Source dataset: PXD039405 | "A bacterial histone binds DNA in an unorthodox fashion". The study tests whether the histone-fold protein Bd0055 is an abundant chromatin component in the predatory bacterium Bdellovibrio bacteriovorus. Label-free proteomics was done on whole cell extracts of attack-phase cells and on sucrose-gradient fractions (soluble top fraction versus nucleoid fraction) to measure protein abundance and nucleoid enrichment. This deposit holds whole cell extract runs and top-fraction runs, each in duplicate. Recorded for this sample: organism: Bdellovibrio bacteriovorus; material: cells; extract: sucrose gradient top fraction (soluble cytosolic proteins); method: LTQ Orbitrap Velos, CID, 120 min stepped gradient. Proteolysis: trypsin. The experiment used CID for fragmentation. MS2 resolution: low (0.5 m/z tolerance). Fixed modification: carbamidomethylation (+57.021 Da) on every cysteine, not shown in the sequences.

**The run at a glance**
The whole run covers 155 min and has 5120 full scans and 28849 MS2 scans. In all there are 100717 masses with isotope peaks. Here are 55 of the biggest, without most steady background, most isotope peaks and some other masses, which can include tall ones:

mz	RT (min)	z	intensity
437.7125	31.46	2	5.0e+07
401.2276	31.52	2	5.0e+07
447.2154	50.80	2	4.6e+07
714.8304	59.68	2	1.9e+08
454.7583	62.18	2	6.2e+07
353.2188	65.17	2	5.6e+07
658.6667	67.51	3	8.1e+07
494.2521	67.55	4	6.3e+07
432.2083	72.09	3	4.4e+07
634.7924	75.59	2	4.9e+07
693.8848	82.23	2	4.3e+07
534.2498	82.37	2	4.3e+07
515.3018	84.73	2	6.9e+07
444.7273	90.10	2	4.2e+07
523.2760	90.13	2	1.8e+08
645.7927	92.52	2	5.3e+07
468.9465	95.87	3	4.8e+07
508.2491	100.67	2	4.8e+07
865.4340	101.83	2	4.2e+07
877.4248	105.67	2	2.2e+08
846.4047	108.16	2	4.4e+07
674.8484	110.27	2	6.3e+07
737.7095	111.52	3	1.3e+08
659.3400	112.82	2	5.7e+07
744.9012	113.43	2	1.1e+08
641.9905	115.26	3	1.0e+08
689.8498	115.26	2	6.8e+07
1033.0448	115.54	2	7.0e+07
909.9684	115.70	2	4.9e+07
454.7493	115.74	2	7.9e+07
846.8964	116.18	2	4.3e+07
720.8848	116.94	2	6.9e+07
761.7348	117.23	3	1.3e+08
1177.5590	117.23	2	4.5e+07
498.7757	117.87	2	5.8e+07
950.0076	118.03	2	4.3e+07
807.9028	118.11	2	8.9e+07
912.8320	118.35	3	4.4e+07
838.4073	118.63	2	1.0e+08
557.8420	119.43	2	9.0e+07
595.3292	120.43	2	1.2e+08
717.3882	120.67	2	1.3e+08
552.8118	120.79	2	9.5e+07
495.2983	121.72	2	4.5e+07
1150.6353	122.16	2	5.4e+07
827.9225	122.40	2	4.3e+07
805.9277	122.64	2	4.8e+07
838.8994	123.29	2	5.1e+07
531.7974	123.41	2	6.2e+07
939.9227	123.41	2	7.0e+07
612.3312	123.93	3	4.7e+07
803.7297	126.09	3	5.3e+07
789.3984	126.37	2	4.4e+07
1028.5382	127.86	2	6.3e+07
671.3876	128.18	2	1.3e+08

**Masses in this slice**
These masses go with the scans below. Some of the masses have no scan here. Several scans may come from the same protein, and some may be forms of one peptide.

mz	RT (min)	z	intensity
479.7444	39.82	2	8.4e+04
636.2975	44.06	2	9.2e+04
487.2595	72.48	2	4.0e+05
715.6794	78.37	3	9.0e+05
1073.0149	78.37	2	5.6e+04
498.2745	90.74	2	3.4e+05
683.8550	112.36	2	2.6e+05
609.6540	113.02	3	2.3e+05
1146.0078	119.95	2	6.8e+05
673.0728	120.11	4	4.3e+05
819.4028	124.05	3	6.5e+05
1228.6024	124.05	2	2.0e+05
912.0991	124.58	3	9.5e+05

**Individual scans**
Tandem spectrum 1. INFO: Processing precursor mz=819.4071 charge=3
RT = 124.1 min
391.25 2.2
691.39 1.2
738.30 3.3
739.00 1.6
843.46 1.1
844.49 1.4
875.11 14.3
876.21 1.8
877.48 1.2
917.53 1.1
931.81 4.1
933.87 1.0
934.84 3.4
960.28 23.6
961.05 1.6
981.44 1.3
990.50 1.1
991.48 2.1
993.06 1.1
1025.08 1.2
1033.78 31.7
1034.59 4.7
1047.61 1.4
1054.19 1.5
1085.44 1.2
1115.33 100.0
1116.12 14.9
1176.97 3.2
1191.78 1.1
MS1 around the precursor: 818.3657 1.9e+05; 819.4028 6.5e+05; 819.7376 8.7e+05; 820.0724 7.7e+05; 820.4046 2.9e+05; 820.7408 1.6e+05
Hits:
#1 NIYFGIWSGEELGNLGSSHFTK [probable]
Matched peaks: b3 = 391.25, y14++ = 738.30, y16++ = 875.11, y17++ = 931.81, y18++ = 960.28, b8 = 981.44, y19++ = 1033.78, y20++ = 1115.33

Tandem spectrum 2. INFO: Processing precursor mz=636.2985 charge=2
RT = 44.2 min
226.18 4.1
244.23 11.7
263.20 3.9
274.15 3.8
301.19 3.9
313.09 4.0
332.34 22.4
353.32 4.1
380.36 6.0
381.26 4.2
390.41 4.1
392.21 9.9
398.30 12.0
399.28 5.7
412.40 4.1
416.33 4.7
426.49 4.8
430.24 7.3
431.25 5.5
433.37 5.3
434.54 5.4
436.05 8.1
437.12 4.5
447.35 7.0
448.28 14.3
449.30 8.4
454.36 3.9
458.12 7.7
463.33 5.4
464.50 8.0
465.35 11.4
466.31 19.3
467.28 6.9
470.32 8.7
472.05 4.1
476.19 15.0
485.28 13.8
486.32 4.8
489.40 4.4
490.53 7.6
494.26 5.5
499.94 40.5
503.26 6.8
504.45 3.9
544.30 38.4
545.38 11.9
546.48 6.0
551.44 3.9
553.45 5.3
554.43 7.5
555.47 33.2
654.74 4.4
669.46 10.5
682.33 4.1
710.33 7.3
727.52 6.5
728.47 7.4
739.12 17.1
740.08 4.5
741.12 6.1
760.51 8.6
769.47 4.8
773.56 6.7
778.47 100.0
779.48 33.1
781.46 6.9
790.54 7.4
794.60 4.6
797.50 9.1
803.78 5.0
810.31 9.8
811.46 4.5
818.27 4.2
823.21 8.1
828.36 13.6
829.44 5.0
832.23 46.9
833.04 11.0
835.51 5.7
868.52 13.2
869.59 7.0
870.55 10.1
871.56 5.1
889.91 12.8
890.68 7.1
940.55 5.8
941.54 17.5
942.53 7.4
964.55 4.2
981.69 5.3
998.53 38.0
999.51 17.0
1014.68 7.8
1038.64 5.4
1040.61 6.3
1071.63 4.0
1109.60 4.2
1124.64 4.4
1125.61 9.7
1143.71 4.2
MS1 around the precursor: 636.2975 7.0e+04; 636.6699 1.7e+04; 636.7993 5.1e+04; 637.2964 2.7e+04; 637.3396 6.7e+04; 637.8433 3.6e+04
Hits:
#1 SGEGYFSPDGKK [confident]
Matched peaks: b3 = 274.15, b4-H2O = 313.09, y3 = 332.34, y4-NH3 = 430.24, y4 = 447.35, a5 = 466.31, b5-H2O = 476.19, b5 = 494.26, y9++ = 499.94, y5 = 544.30, y5 13C = 545.38, y10-H2O++ = 555.47, b7-H2O = 710.33, b7 = 728.47, y7-H2O = 760.51, y7 = 778.47, y7 13C = 779.48, b9 = 940.55, y8 = 941.54, y8 13C = 942.53, y9 = 998.53, y9 13C = 999.51, y10-H2O = 1109.60, b11 = 1125.61

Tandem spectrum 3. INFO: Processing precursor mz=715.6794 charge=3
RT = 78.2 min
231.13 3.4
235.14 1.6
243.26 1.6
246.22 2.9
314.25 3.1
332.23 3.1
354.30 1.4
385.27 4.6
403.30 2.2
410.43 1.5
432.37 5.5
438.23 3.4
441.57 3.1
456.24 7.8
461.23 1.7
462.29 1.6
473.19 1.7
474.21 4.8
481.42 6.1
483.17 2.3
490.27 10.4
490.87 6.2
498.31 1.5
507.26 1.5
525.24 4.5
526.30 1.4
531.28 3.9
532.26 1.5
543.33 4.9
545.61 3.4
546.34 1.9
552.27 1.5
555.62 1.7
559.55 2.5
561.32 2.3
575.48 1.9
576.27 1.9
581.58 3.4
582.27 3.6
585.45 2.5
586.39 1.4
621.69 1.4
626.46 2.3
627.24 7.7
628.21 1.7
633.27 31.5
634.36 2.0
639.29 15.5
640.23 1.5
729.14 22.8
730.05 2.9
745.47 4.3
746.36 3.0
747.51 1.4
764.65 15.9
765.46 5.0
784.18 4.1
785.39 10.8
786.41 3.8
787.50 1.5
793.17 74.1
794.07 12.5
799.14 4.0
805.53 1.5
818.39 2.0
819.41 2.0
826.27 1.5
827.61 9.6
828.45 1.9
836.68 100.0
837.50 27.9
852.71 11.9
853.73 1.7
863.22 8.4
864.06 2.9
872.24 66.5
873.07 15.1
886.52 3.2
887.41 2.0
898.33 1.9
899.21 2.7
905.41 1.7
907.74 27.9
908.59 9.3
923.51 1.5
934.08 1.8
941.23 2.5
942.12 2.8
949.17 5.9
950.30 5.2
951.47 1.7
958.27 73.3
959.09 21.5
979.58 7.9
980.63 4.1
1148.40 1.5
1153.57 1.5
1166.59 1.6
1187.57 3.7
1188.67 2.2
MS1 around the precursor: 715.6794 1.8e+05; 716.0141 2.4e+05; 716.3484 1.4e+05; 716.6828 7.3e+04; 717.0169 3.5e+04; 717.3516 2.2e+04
Hits:
#1 TETAASGAFSNEPHTLVGEAR [confident]
Matched peaks: b2 = 231.13, y2 = 246.22, b3 = 332.23, b4-H2O = 385.27, b4 = 403.30, y4 = 432.37, b5-H2O = 456.24, b5 = 474.21, y9++ = 490.27, y5 = 531.28, y5 13C = 532.26, b6-H2O = 543.33, b6 = 561.32, y19+++ = 639.29, y13++ = 729.14, y7 = 745.47, y14++ = 764.65, y15++ = 793.17, y16-H2O++ = 827.61, y16++ = 836.68, y17-H2O++ = 863.22, y17++ = 872.24, y18++ = 907.74, y19++ = 958.27, y9 = 979.58, y9 13C = 980.63

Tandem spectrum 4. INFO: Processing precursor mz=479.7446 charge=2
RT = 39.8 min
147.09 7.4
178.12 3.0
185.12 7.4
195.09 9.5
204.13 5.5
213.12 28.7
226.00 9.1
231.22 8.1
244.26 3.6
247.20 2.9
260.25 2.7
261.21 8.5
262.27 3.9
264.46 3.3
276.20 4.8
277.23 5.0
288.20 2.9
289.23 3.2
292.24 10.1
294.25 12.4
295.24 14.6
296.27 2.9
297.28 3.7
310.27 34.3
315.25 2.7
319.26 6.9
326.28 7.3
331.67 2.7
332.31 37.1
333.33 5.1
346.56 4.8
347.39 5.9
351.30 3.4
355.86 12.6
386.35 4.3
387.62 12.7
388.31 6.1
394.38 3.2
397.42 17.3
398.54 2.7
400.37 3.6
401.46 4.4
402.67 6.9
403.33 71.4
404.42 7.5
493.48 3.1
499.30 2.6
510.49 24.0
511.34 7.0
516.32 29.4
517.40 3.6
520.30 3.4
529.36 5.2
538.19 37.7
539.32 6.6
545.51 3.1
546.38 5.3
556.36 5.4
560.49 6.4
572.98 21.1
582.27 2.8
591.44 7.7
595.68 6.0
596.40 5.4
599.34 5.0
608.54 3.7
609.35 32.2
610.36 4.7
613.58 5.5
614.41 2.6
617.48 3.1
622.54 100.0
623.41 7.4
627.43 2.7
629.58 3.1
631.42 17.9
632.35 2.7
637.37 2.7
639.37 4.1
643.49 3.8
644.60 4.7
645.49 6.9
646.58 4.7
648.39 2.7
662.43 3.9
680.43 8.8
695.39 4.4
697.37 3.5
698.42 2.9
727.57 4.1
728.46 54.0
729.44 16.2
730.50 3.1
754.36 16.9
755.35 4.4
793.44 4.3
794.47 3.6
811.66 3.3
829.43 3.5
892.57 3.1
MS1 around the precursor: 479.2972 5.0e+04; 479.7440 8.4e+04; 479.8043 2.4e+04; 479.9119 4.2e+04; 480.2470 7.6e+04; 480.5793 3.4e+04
Hits:
#1 ETPDLAANK [confident]
Matched peaks: y1 = 147.09, b2-H2O = 213.12, b2 = 231.22, y2 = 261.21, b3-H2O = 310.27, y3-NH3 = 315.25, y3 = 332.31, y7-H2O++ = 355.86, y4 = 403.33, y4 13C = 404.42, y5 = 516.32, y5 13C = 517.40, b5 = 556.36, b6-H2O = 609.35, b6-H2O 13C = 610.36, b6 = 627.43, y6 = 631.42, y6 13C = 632.35, b7-H2O = 680.43, y7 = 728.46, y7 13C = 729.44, y8 = 829.43

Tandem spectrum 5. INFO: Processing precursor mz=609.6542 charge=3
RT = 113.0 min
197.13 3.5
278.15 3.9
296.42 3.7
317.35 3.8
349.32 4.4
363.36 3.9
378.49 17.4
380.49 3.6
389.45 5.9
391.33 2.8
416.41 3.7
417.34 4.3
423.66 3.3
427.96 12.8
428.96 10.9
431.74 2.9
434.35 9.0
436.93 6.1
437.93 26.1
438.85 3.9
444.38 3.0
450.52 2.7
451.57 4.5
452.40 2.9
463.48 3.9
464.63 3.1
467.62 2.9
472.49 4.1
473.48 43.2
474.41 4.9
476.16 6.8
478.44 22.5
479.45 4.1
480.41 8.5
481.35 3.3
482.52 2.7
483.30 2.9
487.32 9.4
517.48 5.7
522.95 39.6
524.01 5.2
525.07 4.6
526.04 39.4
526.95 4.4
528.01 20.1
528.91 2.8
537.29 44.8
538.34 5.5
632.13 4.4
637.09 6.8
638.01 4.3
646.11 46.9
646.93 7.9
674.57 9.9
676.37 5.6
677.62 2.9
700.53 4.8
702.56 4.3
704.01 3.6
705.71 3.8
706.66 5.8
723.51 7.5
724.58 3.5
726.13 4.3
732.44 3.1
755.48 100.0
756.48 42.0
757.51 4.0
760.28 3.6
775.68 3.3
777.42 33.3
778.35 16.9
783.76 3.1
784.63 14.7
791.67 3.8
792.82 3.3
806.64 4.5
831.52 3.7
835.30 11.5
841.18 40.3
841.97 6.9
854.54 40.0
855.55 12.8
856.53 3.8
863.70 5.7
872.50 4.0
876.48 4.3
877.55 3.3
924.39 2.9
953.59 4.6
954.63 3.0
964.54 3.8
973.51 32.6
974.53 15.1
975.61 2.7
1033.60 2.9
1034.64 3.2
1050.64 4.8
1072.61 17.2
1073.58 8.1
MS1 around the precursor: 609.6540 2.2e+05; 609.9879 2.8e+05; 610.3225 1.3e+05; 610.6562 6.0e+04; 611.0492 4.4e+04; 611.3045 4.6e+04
Hits:
#1 TGDFREAPVVFAGYGIK [confident]
Matched peaks: y3 = 317.35, y7++ = 378.49, y8++ = 427.96, b8++ = 437.93, b9-H2O++ = 478.44, y4 = 480.41, y4 13C = 481.35, b9++ = 487.32, y10++ = 526.04, b10-H2O++ = 528.01, y5 = 537.29, y5 13C = 538.34, b12++ = 646.11, b13++ = 674.57, y7 = 755.48, y7 13C = 756.48, b7 = 777.42, b7 13C = 778.35, b15++ = 784.63, y15++ = 835.30, b16++ = 841.18, y8 = 854.54, y8 13C = 855.55, y9 = 953.59, y9 13C = 954.63, b9 = 973.51, b9 13C = 974.53, y10 = 1050.64, b10 = 1072.61, b10 13C = 1073.58

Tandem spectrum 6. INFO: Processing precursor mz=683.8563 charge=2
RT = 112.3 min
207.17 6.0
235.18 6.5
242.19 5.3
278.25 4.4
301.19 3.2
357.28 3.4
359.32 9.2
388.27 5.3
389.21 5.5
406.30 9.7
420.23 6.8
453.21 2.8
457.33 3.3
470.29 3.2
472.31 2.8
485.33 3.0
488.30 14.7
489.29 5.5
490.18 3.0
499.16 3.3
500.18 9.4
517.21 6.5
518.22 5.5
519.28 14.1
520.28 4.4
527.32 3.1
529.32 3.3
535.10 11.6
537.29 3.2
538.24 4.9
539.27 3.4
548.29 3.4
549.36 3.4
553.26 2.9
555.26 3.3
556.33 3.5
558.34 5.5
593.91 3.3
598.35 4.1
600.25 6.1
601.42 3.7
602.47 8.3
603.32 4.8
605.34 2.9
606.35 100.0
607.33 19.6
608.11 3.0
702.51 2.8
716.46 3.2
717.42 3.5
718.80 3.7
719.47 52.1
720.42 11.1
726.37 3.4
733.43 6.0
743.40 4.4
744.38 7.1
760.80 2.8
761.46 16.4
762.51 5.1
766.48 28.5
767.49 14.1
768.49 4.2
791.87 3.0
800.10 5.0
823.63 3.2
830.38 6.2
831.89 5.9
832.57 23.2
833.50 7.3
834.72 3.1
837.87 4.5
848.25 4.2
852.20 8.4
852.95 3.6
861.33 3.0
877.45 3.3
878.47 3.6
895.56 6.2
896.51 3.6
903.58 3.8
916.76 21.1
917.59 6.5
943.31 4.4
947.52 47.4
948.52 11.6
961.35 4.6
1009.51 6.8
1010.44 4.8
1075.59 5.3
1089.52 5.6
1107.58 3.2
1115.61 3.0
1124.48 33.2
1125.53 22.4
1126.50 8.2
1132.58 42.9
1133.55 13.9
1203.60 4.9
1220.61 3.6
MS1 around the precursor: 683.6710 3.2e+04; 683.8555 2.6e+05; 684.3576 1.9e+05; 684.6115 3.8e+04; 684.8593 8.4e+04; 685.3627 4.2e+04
Hits:
#1 YAGQDLISLQMK [confident]
Matched peaks: a2 = 207.17, b2 = 235.18, y2 = 278.25, y3-H2O = 388.27, y3-NH3 = 389.21, y3 = 406.30, b4 = 420.23, b5-H2O = 517.21, y4 = 519.28, y4 13C = 520.28, b5 = 535.10, y11++ = 602.47, y5 = 606.35, y5 13C = 607.33, y6 = 719.47, y6 13C = 720.42, a7 = 733.43, b7-H2O = 743.40, b7-NH3 = 744.38, b7 = 761.46, b7 13C = 762.51, b8-H2O = 830.38, y7 = 832.57, y7 13C = 833.50, y8 = 947.52, y8 13C = 948.52, y9 = 1075.59, b10 = 1089.52, y10-NH3 = 1115.61, y10 = 1132.58, y10 13C = 1133.55, b11 = 1220.61

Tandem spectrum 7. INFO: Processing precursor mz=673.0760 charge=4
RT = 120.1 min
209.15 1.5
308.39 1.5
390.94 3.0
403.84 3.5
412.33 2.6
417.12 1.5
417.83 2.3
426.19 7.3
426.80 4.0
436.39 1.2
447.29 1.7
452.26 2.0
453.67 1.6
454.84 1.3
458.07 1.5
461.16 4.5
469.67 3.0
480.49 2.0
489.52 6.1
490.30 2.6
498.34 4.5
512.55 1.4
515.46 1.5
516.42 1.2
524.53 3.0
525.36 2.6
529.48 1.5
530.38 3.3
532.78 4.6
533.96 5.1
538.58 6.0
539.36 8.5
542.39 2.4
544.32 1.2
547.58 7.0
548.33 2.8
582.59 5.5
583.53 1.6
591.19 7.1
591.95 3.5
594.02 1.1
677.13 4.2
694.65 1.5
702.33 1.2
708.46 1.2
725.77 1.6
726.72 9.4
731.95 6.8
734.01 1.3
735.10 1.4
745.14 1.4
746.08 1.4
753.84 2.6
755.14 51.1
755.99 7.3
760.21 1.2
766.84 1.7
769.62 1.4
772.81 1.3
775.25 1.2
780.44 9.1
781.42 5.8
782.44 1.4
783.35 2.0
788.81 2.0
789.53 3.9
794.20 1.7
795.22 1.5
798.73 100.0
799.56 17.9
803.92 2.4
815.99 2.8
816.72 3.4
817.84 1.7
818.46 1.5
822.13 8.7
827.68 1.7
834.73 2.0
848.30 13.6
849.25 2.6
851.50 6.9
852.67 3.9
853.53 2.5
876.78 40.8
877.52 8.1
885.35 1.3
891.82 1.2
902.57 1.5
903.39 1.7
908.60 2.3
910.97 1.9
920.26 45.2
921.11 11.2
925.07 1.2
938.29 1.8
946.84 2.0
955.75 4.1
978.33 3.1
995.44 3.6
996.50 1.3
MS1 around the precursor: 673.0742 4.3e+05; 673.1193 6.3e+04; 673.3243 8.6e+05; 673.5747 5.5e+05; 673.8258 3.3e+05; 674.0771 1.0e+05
Hits:
#1 AHVGADDNASGVSGVMELAHYYANLK [probable]
Matched peaks: y12++ or b16-NH3++ = 726.72, y13++ = 755.14, b8 = 780.44, b8 13C = 781.42, y14++ = 798.73, y24-H2O+++ or y24-NH3+++ = 822.13, y15++ = 848.30, b9 = 851.50, b9 13C = 852.67, y16++ = 876.78, y7 = 908.60, y17++ = 920.26, b11 = 995.44, b11 13C = 996.50

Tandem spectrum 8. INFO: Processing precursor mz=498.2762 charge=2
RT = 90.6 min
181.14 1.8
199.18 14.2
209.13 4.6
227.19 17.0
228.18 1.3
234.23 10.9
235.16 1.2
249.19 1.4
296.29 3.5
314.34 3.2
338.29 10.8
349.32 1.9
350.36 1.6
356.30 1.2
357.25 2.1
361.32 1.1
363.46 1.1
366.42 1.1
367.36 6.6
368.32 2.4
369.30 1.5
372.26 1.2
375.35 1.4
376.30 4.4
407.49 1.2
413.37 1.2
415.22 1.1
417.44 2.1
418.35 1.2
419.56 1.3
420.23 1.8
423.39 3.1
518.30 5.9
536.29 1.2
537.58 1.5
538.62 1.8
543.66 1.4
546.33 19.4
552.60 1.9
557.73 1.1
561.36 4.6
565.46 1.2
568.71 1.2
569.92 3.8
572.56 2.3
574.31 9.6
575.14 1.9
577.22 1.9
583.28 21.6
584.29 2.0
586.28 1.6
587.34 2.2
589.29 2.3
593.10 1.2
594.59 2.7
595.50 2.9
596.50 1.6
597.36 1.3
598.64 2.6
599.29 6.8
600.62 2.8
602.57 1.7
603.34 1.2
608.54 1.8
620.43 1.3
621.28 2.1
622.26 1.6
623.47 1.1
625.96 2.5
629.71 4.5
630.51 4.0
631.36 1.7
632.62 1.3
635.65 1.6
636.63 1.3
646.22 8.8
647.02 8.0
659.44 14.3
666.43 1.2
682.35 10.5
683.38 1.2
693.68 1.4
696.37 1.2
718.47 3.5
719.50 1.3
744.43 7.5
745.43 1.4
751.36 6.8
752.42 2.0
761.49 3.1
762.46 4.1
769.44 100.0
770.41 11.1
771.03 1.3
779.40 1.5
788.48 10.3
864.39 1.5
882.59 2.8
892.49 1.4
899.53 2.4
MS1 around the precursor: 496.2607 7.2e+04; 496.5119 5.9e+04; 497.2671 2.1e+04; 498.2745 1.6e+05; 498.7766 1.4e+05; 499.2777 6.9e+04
Hits:
#1 LLSVSFDSK [confident]
Matched peaks: a2 = 199.18, b2-H2O = 209.13, b2 = 227.19, y2 = 234.23, b3-H2O = 296.29, b3 = 314.34, y5 = 583.28, y5 13C = 584.29, y6 = 682.35, y6 13C = 683.38, b7-H2O = 744.43, b7-H2O 13C = 745.43, y7-H2O = 751.36, y7-H2O 13C = 752.42, b7 = 762.46, y7 = 769.44, y7 13C = 770.41, y8 = 882.59

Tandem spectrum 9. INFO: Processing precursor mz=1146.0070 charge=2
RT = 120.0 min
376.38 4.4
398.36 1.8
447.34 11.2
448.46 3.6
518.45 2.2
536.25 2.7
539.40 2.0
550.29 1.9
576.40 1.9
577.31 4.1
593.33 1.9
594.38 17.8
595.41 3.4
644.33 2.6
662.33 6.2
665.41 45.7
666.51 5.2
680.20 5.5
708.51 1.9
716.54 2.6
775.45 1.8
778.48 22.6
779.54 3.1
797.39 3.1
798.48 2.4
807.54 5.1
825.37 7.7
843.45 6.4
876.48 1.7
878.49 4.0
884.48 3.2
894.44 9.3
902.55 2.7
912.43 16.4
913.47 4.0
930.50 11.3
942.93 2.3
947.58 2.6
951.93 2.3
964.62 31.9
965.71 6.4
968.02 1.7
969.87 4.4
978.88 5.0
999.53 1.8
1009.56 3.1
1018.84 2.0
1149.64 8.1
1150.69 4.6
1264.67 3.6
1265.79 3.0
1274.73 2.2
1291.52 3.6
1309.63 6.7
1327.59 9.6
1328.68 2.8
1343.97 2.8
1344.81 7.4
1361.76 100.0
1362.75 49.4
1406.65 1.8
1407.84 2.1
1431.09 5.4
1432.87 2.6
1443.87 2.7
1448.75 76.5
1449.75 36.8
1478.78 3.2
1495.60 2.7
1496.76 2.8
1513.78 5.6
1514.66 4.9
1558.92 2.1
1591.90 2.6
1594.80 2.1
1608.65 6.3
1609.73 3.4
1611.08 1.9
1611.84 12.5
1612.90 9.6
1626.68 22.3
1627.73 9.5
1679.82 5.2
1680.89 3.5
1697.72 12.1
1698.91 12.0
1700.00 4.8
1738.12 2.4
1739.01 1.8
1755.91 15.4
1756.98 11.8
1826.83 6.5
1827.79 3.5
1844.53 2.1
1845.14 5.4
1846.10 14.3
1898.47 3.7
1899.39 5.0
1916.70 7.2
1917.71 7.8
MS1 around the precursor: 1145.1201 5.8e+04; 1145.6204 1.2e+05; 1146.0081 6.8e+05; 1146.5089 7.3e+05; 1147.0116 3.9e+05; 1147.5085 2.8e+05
Hits:
#1 GYDAEGSYSPDGQWIAFASNR [confident]
Matched peaks: y3 = 376.38, y4 = 447.34, y4 13C = 448.46, b5 = 536.25, y5-H2O = 576.40, y5-NH3 = 577.31, b6 = 593.33, y5 = 594.38, y5 13C = 595.41, b7-H2O = 662.33, y6 = 665.41, y6 13C = 666.51, b7 = 680.20, y7 = 778.48, y7 13C = 779.54, b8-H2O = 825.37, b8 = 843.45, y16++ = 878.49, a9 = 902.55, b9-H2O = 912.43, b9-H2O 13C = 913.47, b9 = 930.50, y8-NH3 = 947.58, y8 = 964.62, y8 13C = 965.71, b10-H2O = 1009.56, y10 = 1149.64, y10 13C = 1150.69, y11 = 1264.67, y11 13C = 1265.79, b13-H2O = 1309.63, b13 = 1327.59, b13 13C = 1328.68, y12-NH3 = 1344.81, y12 = 1361.76, y12 13C = 1362.75, y13 = 1448.75, y13 13C = 1449.75, b14-H2O = 1495.60, b14 = 1513.78, b14 13C = 1514.66, y14-NH3 = 1594.80, b15-H2O = 1608.65, y14 = 1611.84, y14 13C = 1612.90, b15 = 1626.68, b15 13C = 1627.73, b16-H2O = 1679.82, b16 = 1697.72, y15 = 1698.91, y15 13C = 1700.00, y16 = 1755.91, y16 13C = 1756.98, b17-H2O = 1826.83

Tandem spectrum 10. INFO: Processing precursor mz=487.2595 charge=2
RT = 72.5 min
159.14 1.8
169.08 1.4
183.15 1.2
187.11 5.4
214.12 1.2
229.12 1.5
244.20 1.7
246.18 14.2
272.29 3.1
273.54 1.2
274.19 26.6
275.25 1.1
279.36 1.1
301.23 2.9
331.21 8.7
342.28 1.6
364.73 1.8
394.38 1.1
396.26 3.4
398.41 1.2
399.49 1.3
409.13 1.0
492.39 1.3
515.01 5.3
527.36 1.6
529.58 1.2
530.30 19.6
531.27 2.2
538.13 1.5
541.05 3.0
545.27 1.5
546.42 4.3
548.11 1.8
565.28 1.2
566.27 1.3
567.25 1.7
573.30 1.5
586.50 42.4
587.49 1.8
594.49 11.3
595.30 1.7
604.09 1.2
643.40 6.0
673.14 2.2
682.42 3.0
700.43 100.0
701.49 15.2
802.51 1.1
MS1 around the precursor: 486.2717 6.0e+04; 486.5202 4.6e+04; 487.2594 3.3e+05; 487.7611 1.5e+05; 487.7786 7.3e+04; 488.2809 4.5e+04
Hits:
#1 SWGLTGAGPK [confident]
Matched peaks: a2 = 246.18, b2 = 274.19, y3 = 301.23, b3 = 331.21, y6 = 530.30, y6 13C = 531.27, y7 = 643.40, y8-H2O = 682.42, y8 = 700.43, y8 13C = 701.49

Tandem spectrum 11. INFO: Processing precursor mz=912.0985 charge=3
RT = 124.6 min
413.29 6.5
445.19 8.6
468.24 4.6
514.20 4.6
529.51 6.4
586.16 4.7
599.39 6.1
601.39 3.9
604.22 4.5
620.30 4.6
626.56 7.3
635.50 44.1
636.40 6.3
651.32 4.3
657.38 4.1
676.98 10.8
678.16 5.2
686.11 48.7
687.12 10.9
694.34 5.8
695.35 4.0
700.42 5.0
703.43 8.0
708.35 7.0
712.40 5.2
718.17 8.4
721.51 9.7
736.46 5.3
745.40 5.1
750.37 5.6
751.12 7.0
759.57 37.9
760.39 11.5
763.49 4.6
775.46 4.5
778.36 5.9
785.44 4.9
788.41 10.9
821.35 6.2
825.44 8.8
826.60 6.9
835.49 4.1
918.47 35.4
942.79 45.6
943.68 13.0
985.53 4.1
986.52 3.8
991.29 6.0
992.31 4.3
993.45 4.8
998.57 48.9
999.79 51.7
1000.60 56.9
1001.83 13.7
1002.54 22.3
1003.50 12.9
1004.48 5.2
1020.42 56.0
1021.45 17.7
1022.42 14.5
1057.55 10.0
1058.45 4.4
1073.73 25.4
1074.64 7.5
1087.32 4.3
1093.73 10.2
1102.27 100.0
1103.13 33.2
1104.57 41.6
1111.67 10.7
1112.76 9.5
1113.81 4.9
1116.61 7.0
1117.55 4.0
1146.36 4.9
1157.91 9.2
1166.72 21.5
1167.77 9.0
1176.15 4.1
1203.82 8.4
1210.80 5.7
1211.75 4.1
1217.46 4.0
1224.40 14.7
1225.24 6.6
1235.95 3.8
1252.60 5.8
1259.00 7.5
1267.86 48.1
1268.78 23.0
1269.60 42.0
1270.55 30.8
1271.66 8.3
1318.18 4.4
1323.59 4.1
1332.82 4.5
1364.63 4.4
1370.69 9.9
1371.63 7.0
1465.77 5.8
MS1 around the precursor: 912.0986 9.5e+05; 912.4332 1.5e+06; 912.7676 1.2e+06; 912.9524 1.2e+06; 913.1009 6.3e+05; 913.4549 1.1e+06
Hits:
#1 VTSDEGFDGLPVFTPDGNSLSWTHR [confident]
Matched peaks: y3 = 413.29, b5-H2O = 514.20, y4 = 599.39, y11++ = 635.50, y12-H2O++ = 676.98, y12++ or y5 = 686.11, b7-H2O = 718.17, b7 = 736.46, y13++ = 759.57, y17++ = 942.79, y18++ = 999.79, y8 = 1000.60, y9 = 1057.55, y9 13C = 1058.45, y19++ = 1073.73, y20++ = 1102.27, y21++ = 1166.72, b12 = 1217.46, y22++ = 1224.40, y11-NH3 = 1252.60, y23++ = 1267.86, y11 = 1269.60, y11 13C = 1270.55, y24++ = 1318.18, b13 = 1364.63, y12 = 1370.69, y12 13C = 1371.63, b14 = 1465.77

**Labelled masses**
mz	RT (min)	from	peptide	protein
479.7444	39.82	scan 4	ETPDLAANK	SCO1/SenC family protein (Q6MR16)
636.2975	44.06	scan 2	SGEGYFSPDGKK	Component of the Tol biopolymer transport system (Q6MLF8)
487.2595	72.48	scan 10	SWGLTGAGPK	Component of the Tol biopolymer transport system (Q6MLF8)
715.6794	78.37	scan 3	TETAASGAFSNEPHTLVGEAR	Component of the Tol biopolymer transport system (Q6MLF8)
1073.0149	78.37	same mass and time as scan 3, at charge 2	TETAASGAFSNEPHTLVGEAR	Component of the Tol biopolymer transport system (Q6MLF8)
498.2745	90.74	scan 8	LLSVSFDSK	SCO1/SenC family protein (Q6MR16)
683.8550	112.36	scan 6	YAGQDLISLQMK	Component of the Tol biopolymer transport system (Q6MLF8)
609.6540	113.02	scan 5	TGDFREAPVVFAGYGIK	Component of the Tol biopolymer transport system (Q6MLF8)
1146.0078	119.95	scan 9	GYDAEGSYSPDGQWIAFASNR	Component of the Tol biopolymer transport system (Q6MLF8)
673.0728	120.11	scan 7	AHVGADDNASGVSGVMELAHYYANLK	Component of the Tol biopolymer transport system (Q6MLF8)
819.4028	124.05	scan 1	NIYFGIWSGEELGNLGSSHFTK	Component of the Tol biopolymer transport system (Q6MLF8)
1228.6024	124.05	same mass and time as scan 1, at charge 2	NIYFGIWSGEELGNLGSSHFTK	Component of the Tol biopolymer transport system (Q6MLF8)
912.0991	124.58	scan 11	VTSDEGFDGLPVFTPDGNSLSWTHR	Component of the Tol biopolymer transport system (Q6MLF8)

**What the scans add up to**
- Scans 1, 2, 3, 5, 6, 7, 9, 10 and 11: 9 peptides of Component of the Tol biopolymer transport system (Bd2053, Q6MLF8). These scans cover residues 35-55, 64-75, 181-201, 332-356, 434-443, 488-504, 610-621, 694-719 and 729-750 of its 974 residues.
- Scans 4 and 8: 2 peptides of SCO1/SenC family protein (Bd0285, Q6MR16). These scans cover residues 126-143 of its 292 residues.